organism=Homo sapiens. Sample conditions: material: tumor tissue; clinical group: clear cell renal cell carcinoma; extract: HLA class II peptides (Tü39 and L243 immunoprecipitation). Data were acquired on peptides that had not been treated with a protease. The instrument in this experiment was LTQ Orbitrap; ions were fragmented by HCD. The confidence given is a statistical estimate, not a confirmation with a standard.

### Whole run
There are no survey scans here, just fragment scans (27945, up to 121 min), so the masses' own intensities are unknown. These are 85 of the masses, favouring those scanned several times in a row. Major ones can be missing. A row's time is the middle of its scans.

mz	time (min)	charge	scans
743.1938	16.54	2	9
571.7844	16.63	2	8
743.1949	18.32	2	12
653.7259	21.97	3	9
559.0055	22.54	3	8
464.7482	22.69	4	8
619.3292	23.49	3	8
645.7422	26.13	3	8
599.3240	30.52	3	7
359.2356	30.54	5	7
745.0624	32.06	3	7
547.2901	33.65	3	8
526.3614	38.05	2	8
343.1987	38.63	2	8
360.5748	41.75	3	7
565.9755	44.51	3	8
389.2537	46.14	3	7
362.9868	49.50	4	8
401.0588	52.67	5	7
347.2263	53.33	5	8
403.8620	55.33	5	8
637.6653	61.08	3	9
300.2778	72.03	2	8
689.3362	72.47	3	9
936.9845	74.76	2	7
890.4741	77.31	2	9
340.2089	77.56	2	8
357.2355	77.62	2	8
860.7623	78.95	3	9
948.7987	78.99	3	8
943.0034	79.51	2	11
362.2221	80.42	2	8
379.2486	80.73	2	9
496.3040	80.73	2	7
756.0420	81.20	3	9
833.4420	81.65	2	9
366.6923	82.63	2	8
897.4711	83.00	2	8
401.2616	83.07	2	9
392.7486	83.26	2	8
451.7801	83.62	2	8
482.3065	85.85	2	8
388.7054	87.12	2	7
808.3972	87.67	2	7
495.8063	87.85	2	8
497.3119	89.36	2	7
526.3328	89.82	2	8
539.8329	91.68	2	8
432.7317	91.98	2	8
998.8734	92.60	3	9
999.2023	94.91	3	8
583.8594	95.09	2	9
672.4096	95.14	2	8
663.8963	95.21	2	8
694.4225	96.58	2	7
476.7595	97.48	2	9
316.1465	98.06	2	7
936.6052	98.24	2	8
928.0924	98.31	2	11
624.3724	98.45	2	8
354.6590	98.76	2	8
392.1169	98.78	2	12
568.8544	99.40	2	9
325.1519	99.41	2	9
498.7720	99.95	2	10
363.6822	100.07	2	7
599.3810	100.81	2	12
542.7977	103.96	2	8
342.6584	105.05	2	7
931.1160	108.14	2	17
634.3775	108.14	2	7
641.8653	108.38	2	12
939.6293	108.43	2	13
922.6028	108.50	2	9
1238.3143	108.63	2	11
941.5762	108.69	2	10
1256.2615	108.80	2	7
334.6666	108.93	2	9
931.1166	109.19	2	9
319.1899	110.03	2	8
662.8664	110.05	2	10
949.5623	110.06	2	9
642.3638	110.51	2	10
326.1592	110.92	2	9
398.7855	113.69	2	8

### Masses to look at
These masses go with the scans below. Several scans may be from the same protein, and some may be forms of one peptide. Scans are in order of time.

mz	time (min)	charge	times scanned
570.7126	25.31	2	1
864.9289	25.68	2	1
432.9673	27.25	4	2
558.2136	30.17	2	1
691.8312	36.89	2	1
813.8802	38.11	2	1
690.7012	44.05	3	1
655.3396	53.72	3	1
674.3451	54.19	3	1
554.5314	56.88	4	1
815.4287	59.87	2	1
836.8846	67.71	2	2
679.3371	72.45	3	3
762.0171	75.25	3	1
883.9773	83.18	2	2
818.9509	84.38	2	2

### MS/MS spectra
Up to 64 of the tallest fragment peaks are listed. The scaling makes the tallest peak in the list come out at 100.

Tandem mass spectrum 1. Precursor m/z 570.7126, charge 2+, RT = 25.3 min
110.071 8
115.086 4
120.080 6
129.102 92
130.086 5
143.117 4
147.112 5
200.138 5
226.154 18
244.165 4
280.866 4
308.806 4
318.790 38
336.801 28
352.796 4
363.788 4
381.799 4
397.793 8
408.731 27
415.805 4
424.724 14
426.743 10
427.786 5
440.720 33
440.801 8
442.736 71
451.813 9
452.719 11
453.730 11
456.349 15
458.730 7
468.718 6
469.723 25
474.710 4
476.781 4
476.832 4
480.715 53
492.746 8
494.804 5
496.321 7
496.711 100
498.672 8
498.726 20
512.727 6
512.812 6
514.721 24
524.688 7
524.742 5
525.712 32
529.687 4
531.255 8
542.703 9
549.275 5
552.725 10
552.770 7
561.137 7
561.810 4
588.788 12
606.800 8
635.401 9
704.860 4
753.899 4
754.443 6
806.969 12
Labelled peaks: no ion series assigned
Potential peptides: unidentified

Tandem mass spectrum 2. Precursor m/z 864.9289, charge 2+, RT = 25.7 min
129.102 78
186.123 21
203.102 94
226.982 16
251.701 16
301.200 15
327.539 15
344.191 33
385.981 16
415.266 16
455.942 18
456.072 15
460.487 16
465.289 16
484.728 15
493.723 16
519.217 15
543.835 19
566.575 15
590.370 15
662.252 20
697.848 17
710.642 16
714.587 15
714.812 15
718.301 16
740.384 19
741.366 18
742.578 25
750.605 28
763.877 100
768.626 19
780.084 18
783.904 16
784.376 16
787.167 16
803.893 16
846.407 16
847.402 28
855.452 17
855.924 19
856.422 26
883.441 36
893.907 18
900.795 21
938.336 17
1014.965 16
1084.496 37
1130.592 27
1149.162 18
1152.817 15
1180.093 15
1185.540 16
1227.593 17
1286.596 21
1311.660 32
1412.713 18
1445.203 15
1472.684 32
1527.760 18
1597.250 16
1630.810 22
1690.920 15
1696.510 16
Labelled peaks: 203.102 -> y2+, 344.191 -> b4+, 697.848 -> b13-H2O++, 763.877 -> b14++, 784.376 -> b8+, 803.893 -> b15-NH3++, 846.407 -> y7+, 855.452 -> a9+, 855.924 -> precursor-H2O++, 856.422 -> precursor-NH3++, 883.441 -> b9+, 1130.592 -> b11-H2O+, 1185.540 -> y10+, 1286.596 -> y11+, 1311.660 -> b12+, 1412.713 -> b13+, 1472.684 -> y13+
Potential peptides: {"AGKSVTCHVKHYTNPS": "99%"}
Source protein: Immunoglobulin heavy constant alpha 1 (IGHA1, P01876)

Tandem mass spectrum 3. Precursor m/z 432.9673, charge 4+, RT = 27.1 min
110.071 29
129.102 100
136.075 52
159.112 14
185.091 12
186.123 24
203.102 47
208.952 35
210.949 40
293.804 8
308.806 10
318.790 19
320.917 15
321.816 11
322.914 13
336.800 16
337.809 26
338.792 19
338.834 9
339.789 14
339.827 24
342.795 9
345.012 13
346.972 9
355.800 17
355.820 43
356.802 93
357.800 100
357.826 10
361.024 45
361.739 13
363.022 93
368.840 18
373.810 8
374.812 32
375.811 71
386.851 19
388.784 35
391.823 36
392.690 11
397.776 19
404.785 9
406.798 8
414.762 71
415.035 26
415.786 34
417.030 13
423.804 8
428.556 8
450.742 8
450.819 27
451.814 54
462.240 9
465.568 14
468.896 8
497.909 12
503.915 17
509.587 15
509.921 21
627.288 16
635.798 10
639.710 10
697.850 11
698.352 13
Labelled peaks: 110.071 -> imm H, 136.075 -> imm Y, 185.091 -> y2-H2O+, 203.102 -> y2+, 392.690 -> b8++, 509.587 -> b14+++, 509.921 -> b14+++ 13C, 697.850 -> b13-H2O++, 698.352 -> b13-NH3++
Potential peptides: {"AGKSVTCHVKHYTNPS": "60%"}
Source protein: Immunoglobulin heavy constant alpha 1 (IGHA1, P01876), if the peptide is right

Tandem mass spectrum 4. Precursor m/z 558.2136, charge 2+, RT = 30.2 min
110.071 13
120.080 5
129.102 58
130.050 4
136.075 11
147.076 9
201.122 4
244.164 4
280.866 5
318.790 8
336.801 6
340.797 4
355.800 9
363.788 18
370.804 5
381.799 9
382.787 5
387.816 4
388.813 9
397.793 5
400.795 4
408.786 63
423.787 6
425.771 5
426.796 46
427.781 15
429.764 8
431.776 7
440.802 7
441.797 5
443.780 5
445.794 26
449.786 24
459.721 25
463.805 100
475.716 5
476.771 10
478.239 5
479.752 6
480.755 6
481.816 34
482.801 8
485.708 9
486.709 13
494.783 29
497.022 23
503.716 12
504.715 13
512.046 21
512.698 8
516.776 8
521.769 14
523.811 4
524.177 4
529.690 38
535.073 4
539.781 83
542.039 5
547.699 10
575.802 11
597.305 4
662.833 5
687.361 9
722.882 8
Labelled peaks: no ion series assigned
Potential peptides: unidentified

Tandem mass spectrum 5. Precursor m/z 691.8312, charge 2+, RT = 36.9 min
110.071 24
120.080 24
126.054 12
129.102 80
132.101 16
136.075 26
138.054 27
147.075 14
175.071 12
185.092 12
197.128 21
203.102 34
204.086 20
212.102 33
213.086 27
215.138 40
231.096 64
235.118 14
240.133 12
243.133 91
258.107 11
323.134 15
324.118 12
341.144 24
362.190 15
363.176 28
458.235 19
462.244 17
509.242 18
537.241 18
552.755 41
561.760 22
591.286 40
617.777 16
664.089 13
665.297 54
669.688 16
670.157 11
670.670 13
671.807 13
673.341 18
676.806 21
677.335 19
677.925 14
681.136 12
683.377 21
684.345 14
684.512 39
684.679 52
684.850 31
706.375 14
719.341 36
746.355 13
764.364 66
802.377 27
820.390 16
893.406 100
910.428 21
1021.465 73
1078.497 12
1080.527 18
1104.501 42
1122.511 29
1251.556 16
Labelled peaks: 110.071 -> imm H, 132.101 -> y1+, 147.075 -> a2+, 175.071 -> b2+, 243.133 -> y2-H2O+, 362.190 -> y3+, 363.176 -> internal-QPH, 462.244 -> internal-PHQV, 509.242 -> a5+, 537.241 -> b5+, 552.755 -> b10-H2O++, 561.760 -> b10++, 591.286 -> internal-PHQVE, 665.297 -> b6+, 719.341 -> internal-PHQVEQ, 746.355 -> b7-H2O+, 764.364 -> b7+, 893.406 -> b8+, 1021.465 -> b9+, 1080.527 -> y9+, 1104.501 -> b10-H2O+, 1122.511 -> b10+, 1251.556 -> b11+
Potential peptides: {"SSQPHQVEQTEL": "99%"}
Source protein: Caprin-1 (CAPRIN1, Q14444)

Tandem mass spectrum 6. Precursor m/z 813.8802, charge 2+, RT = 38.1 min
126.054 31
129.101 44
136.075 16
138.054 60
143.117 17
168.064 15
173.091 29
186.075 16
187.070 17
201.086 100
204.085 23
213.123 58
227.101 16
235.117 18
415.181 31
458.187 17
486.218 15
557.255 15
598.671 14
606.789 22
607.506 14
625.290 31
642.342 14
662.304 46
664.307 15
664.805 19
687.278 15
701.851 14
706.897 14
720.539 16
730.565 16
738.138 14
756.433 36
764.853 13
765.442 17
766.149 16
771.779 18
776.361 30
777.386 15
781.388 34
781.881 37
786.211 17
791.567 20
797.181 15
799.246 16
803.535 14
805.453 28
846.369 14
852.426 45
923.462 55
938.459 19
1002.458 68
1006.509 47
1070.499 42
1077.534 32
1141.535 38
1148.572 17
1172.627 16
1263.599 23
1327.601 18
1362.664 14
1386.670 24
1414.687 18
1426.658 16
Labelled peaks: 173.091 -> a2+, 187.070 -> internal-DA, 201.086 -> b2+, 235.117 -> internal-PH, 415.181 -> b4+, 486.218 -> b5+, 557.255 -> b6+, 606.789 -> y12++, 625.290 -> y6+, 662.304 -> b13++, 664.307 -> y13++, 664.805 -> y13++ 13C, 776.361 -> b15++, 781.388 -> y7+, 781.881 -> precursor-CH4SO++, 846.369 -> b9+, 852.426 -> y8+, 923.462 -> y9+, 938.459 -> b10-CH4SO+, 1002.458 -> b10+, 1070.499 -> y10+, 1077.534 -> y11-CH4SO+, 1141.535 -> y11+, 1148.572 -> y12-CH4SO+, 1263.599 -> y13-CH4SO+, 1327.601 -> y13+, 1362.664 -> y14-CH4SO+, 1426.658 -> y14+
Potential peptides: {"AEVDAAM(ox)AARPHSIDG": "99%"}
Source protein: Heterogeneous nuclear ribonucleoproteins A2/B1 (HNRNPA2B1, P22626)

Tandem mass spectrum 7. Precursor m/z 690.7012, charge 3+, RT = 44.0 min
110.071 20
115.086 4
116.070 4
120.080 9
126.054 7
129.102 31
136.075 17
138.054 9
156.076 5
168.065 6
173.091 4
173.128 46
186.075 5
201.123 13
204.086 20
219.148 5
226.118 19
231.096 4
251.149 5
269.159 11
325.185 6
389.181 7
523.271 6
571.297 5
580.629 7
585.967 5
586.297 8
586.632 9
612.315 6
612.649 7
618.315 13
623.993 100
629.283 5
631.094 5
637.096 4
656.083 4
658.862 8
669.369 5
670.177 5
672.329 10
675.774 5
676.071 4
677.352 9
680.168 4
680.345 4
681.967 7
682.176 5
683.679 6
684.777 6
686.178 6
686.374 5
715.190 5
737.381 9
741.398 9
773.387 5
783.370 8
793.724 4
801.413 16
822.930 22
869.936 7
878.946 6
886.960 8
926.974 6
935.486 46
Labelled peaks: 110.071 -> imm H, 136.075 -> imm Y, 173.128 -> a2+, 201.123 -> b2+, 251.149 -> y2-H2O+, 269.159 -> y2+, 325.185 -> internal-VPQ, 389.181 -> internal-PQY, 623.993 -> y16+++, 658.862 -> b12-H2O++, 677.352 -> y12++, 741.398 -> y13++, 822.930 -> y14++, 886.960 -> y15++, 926.974 -> y16-NH3++, 935.486 -> y16++
Potential peptides: {"TVPQYKYAAGVRNPQQHL": "90%"}
Source protein: Polyadenylate-binding protein 1 (PABPC1, P11940)

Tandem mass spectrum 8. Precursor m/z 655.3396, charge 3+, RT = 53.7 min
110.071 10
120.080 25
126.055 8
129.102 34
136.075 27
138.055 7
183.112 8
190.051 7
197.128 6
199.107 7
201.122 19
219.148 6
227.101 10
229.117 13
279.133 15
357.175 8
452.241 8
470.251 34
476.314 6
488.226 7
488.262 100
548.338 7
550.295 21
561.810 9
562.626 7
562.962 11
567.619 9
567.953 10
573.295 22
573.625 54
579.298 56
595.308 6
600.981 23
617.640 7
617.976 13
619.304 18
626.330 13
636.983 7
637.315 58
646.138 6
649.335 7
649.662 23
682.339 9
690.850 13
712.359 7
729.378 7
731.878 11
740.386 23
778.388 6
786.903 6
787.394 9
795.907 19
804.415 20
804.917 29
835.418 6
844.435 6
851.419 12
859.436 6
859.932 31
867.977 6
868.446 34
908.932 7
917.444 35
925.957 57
Labelled peaks: 120.080 -> imm F, 136.075 -> imm Y, 201.122 -> a2+, 229.117 -> b2+, 279.133 -> y2+, 357.175 -> b3+, 561.810 -> y8++, 579.298 -> y13+++, 617.640 -> y14+++, 617.976 -> y14+++ 13C, 626.330 -> y9++, 649.335 -> precursor-H2O+++, 649.662 -> precursor-NH3+++, 682.339 -> y10-NH3++, 690.850 -> y10++, 729.378 -> b11++, 731.878 -> y11-NH3++, 740.386 -> y11++, 795.907 -> y12-NH3++, 804.415 -> y12++, 804.917 -> y12++ 13C, 859.436 -> y13-H2O++, 859.932 -> y13-NH3++, 868.446 -> y13++, 917.444 -> y14-NH3++, 925.957 -> y14++
Potential peptides: {"LDQQVEEFRRRVEPY": "99%"}
Source protein: Apolipoprotein A-IV (APOA4, P06727)

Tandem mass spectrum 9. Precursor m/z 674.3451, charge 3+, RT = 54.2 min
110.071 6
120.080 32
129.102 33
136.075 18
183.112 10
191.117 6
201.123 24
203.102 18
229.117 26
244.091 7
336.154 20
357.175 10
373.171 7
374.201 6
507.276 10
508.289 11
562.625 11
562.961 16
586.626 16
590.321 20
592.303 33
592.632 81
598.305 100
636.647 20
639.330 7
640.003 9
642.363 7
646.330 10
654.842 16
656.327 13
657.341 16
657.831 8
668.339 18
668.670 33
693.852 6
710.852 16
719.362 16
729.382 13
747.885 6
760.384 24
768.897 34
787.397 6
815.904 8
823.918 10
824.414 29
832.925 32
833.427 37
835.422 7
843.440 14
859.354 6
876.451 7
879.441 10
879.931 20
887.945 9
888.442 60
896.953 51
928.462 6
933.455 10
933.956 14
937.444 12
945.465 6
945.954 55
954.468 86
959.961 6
Against scan 8, the neutral mass is about 57.02 Da heavier. The peaks in common include that scan's b2+, b3+ and b11++. Shifted by that mass, divided by the ion's charge: that scan's y2+ to 336.154 (y3+ here), y8++ to 590.321 (y9++ here), y9++ to 654.842 (y10++ here), y10++ to 719.362 (y11++ here), y11++ to 768.897 (y12++ here).
Labelled peaks: 120.080 -> imm F, 136.075 -> imm Y, 201.123 -> a2+, 229.117 -> b2+, 244.091 -> internal-DQ, 336.154 -> y3+, 357.175 -> b3+, 590.321 -> y9++, 598.305 -> y14+++, 636.647 -> y15+++, 646.330 -> y10-NH3++, 654.842 -> y10++, 668.339 -> precursor-H2O+++, 668.670 -> precursor-NH3+++, 710.852 -> y11-NH3++, 719.362 -> y11++, 729.382 -> b11++, 760.384 -> y12-NH3++, 768.897 -> y12++, 823.918 -> y13-H2O++, 824.414 -> y13-NH3++, 832.925 -> y13++, 833.427 -> y13++ 13C, 843.440 -> b13++, 887.945 -> y14-H2O++, 888.442 -> y14-NH3++, 896.953 -> y14++, 945.465 -> y15-H2O++, 945.954 -> y15-NH3++, 954.468 -> y15++
Potential peptides: {"LDQQVEEFRRRVEPYG": "99%"}
Source protein: Apolipoprotein A-IV (APOA4, P06727)

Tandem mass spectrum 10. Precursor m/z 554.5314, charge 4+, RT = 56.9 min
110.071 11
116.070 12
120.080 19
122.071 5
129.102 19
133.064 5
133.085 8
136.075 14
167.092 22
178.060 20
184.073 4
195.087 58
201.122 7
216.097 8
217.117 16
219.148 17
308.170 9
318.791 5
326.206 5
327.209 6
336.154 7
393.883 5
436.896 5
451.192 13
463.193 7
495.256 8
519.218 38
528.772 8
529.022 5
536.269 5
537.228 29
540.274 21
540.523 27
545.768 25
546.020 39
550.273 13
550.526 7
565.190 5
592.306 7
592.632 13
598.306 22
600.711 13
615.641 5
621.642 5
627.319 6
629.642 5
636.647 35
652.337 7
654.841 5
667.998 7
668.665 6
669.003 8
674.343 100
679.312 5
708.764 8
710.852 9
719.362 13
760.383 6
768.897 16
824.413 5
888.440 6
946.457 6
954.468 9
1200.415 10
Against scan 9, this peptide measures about 194.08 Da heavier. Shared peaks include that scan's y3+, y10++, y11++, y12++, y14+++, y15++ and y15+++.
Labelled peaks: 110.071 -> imm H, 120.080 -> imm F, 136.075 -> imm Y, 167.092 -> a2+, 195.087 -> b2+, 308.170 -> b3+, 336.154 -> y3+, 393.883 -> y9+++, 436.896 -> y10+++, 540.274 -> y17++++, 540.523 -> y17++++ 13C, 550.273 -> precursor-NH3++++, 550.526 -> precursor-NH3++++ 13C, 598.306 -> y14+++, 627.319 -> b15+++, 636.647 -> y15+++, 654.841 -> y10++, 674.343 -> y16+++, 679.312 -> b6+, 710.852 -> y11-NH3++, 719.362 -> y11++, 768.897 -> y12++, 824.413 -> y13-NH3++, 888.440 -> y14-NH3++, 954.468 -> y15++
Potential peptides: {"GHLDQQVEEFRRRVEPYG": "90%"}
Source protein: Apolipoprotein A-IV (APOA4, P06727)

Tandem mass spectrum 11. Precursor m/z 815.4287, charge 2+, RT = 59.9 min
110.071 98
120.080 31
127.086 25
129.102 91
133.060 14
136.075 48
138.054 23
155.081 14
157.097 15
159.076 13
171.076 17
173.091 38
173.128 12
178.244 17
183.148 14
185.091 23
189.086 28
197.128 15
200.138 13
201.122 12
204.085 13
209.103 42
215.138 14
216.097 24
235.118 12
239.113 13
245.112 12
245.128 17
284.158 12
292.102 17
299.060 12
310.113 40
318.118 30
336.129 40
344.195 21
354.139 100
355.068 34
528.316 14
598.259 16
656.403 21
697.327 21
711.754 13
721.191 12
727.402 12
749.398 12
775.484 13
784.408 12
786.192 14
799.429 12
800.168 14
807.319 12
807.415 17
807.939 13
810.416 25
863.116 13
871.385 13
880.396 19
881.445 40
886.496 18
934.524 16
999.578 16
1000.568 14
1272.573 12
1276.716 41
Labelled peaks: 110.071 -> imm H, 120.080 -> imm F, 173.091 -> y2-H2O+, 189.086 -> a2+, 336.129 -> b3-H2O+, 344.195 -> internal-PFV, 354.139 -> b3+, 528.316 -> internal-PFVIA, 598.259 -> b5+, 697.327 -> b6+, 749.398 -> y7+, 810.416 -> b7+, 881.445 -> b8+, 1276.716 -> y12+
Potential peptides: {"DTHPFVIAKTELSTA": "90%"}
Source protein: Versican core protein (VCAN, P13611)

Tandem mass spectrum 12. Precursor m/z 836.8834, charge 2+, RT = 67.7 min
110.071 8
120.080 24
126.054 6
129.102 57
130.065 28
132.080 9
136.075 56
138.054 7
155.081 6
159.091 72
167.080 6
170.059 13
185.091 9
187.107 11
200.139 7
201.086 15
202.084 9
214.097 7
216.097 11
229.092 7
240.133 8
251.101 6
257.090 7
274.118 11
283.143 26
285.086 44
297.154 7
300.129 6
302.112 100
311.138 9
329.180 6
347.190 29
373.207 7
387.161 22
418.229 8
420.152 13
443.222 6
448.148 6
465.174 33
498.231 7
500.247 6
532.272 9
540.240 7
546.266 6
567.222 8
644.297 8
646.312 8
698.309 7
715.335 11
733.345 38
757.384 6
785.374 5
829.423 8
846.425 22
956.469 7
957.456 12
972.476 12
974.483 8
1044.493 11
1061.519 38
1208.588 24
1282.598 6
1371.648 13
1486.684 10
Labelled peaks: 120.080 -> imm F, 136.075 -> imm Y, 159.091 -> imm W, 200.139 -> internal-AK, 201.086 -> y2-H2O+, 216.097 -> internal-SQ, 229.092 -> internal-NN, 274.118 -> a2+, 283.143 -> internal-YF-CO, 300.129 -> internal-NNA, 302.112 -> b2+, 311.138 -> internal-YF, 329.180 -> y3-H2O+, 347.190 -> y3+, 387.161 -> internal-SNNA, 418.229 -> y4+, 443.222 -> internal-QLSN, 465.174 -> b3+, 532.272 -> y5+, 646.312 -> y6+, 715.335 -> y7-H2O+, 733.345 -> y7+, 846.425 -> y8+, 956.469 -> y9-H2O+, 957.456 -> y9-NH3+, 974.483 -> y9+, 1044.493 -> y10-NH3+, 1061.519 -> y10+, 1208.588 -> y11+, 1371.648 -> y12+, 1486.684 -> y13+
Potential peptides: {"WDYFSQLSNNAKEA": "99%"}
Source protein: Apolipoprotein A-IV (APOA4, P06727)

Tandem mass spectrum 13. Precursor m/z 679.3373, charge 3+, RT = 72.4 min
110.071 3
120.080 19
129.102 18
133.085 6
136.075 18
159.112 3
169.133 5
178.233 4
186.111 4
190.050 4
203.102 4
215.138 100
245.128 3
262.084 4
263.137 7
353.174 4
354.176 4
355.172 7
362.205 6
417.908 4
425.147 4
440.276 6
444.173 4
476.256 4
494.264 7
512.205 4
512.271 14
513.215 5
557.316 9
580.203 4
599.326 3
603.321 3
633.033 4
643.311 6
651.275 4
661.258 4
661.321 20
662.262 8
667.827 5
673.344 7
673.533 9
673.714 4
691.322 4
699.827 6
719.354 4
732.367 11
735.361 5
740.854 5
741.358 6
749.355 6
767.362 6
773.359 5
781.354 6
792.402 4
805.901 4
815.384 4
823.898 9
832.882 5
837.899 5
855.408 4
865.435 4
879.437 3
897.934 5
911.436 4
Labelled peaks: 120.080 -> imm F, 136.075 -> imm Y, 215.138 -> y2+, 362.205 -> y3+, 425.147 -> internal-YNM(ox), 603.321 -> b5+, 691.322 -> b11-NH3++, 699.827 -> b11++, 732.367 -> b6+, 781.354 -> b12++, 837.899 -> b13++, 911.436 -> b14++
Potential peptides: {"LARDFEKNYNM(ox)YIFPV": "90%"}
Source protein: SPARC (SPARC, P09486)

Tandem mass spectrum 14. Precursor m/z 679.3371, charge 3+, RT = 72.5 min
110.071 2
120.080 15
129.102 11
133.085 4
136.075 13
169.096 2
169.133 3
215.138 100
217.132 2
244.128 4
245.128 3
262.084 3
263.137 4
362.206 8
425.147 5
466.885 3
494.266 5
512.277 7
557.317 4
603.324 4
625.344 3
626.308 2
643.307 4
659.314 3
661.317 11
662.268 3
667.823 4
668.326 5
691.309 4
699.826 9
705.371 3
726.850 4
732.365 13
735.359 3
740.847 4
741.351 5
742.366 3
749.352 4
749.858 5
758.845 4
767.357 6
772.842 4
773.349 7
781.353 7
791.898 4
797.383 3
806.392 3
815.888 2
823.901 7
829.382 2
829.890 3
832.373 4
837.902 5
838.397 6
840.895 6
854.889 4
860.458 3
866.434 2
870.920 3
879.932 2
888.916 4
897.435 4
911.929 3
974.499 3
The same precursor as scan 13 and at about the same time. Shared peaks include scan 13's b5+, b6+, b11++, b12++, b13++, y2+ and y3+.
Labelled peaks: 120.080 -> imm F, 136.075 -> imm Y, 215.138 -> y2+, 217.132 -> internal-FP-CO, 245.128 -> internal-FP, 262.084 -> internal-NM(ox), 362.206 -> y3+, 425.147 -> internal-YNM(ox), 603.324 -> b5+, 626.308 -> b10++, 691.309 -> b11-NH3++, 699.826 -> b11++, 732.365 -> b6+, 772.842 -> b12-NH3++, 773.349 -> b12-NH3++ 13C, 781.353 -> b12++, 829.382 -> b13-NH3++, 829.890 -> b13-NH3++ 13C, 837.902 -> b13++, 838.397 -> b13++ 13C, 860.458 -> b7+, 974.499 -> b8+
Potential peptides: {"LARDFEKNYNM(ox)YIFPV": "99%"}
Source protein: SPARC (SPARC, P09486)

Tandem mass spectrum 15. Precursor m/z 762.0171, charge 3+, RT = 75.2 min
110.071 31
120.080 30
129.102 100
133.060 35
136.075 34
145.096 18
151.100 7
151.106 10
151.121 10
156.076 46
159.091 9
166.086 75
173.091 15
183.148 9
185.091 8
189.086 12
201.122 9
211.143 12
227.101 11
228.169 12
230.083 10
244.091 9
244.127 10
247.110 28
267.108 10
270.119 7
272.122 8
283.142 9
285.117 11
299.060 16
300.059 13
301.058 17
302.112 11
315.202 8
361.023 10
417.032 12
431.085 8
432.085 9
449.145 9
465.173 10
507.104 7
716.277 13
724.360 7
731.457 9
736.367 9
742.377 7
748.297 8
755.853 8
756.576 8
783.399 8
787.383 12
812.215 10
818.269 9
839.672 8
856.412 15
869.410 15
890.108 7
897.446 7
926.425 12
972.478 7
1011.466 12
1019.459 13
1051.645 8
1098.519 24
Labelled peaks: 110.071 -> imm H, 120.080 -> imm F, 136.075 -> imm Y, 156.076 -> y1+, 159.091 -> imm W, 247.110 -> b2+, 267.108 -> y2-H2O+, 285.117 -> y2+, 449.145 -> internal-M(ox)WD, 465.173 -> internal-WDY, 783.399 -> y7+, 787.383 -> y14++, 897.446 -> y8+, 926.425 -> y16++, 1011.466 -> y9+, 1019.459 -> y17++, 1098.519 -> y10+
Potential peptides: {"VM(ox)WDYFSQLSNNAKEAVEH": "99%"}
Source protein: Apolipoprotein A-IV (APOA4, P06727)

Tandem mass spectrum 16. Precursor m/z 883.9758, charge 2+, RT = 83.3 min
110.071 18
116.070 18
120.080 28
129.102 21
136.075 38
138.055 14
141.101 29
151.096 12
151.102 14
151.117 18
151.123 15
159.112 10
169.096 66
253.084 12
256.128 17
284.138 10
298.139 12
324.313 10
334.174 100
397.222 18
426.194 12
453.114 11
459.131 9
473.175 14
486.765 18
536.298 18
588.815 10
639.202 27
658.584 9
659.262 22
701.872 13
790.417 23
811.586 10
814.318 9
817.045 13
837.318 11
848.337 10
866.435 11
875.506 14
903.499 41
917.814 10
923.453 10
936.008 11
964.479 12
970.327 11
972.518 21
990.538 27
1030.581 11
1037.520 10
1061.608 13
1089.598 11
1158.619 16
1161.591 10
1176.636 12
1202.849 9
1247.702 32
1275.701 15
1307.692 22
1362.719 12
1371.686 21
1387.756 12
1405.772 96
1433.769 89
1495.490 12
Labelled peaks: 120.080 -> imm F, 256.128 -> internal-SPA, 334.174 -> y3+, 486.765 -> b10-H2O++, 536.298 -> b11-H2O++, 588.815 -> b12++, 790.417 -> b8+, 875.506 -> a9+, 903.499 -> b9+, 972.518 -> b10-H2O+, 990.538 -> b10+, 1061.608 -> a11+, 1089.598 -> b11+, 1158.619 -> b12-H2O+, 1176.636 -> b12+, 1247.702 -> a13+, 1275.701 -> b13+, 1362.719 -> b14+, 1405.772 -> a15+, 1433.769 -> b15+
Potential peptides: {"(ac)-AAPRPSPAISVSVSAPAF": "90%"}
Source protein: Zyxin (ZYX, Q15942)

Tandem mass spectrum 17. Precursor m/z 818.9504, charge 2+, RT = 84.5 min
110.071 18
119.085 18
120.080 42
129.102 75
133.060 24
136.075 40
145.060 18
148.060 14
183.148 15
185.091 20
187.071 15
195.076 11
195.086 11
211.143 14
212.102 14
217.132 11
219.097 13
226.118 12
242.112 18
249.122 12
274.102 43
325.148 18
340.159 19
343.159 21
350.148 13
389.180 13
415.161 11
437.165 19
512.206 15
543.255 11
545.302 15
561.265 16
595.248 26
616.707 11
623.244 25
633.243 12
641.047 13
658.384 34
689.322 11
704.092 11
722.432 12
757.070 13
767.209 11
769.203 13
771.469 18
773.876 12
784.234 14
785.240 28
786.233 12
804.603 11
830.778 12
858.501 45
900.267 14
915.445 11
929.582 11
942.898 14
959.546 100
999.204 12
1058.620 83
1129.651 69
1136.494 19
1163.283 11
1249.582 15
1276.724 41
Labelled peaks: 120.080 -> imm F, 148.060 -> y1+, 219.097 -> y2+, 242.112 -> b3-H2O+, 343.159 -> b4-H2O+, 545.302 -> y5+, 561.265 -> b6-H2O+, 658.384 -> y6+, 771.469 -> y7+, 858.501 -> y8+, 959.546 -> y9+, 1058.620 -> y10+, 1129.651 -> y11+, 1276.724 -> y12+
Potential peptides: {"GTTTFAVTSILRVAAE": "99%"}
Source protein: Immunoglobulin heavy constant alpha 1 (IGHA1, P01876)

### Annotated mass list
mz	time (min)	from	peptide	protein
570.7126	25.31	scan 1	unknown	-
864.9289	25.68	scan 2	AGKSVTCHVKHYTNPS	IGHA1
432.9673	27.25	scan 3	AGKSVTCHVKHYTNPS (uncertain)	IGHA1, if the peptide is right
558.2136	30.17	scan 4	unknown	-
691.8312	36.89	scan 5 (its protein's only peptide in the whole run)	SSQPHQVEQTEL	CAPRIN1 (rests on one peptide)
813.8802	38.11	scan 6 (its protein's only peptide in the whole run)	AEVDAAM(ox)AARPHSIDG	HNRNPA2B1 (rests on one peptide)
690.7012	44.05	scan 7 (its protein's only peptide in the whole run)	TVPQYKYAAGVRNPQQHL	PABPC1 (rests on one peptide)
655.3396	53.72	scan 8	LDQQVEEFRRRVEPY	APOA4
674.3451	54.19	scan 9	LDQQVEEFRRRVEPYG	APOA4
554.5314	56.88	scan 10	GHLDQQVEEFRRRVEPYG	APOA4
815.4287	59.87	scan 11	DTHPFVIAKTELSTA	VCAN
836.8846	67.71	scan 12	WDYFSQLSNNAKEA	APOA4
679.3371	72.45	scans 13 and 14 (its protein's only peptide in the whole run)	LARDFEKNYNM(ox)YIFPV	SPARC (rests on one peptide)
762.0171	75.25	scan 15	VM(ox)WDYFSQLSNNAKEAVEH	APOA4
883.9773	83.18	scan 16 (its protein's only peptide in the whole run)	(ac)-AAPRPSPAISVSVSAPAF	ZYX (rests on one peptide)
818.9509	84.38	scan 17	GTTTFAVTSILRVAAE	IGHA1

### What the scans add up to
- Scans 2 and 17: 2 peptides of Immunoglobulin heavy constant alpha 1 (IGHA1, P01876). These scans cover residues 79-94 and 288-303 of its 398 residues. Scan 3 may belong here too.
- Scans 8, 9, 10, 12 and 15: 5 peptides of Apolipoprotein A-IV (APOA4, P06727). These scans cover residues 30-48 and 294-311 of its 396 residues.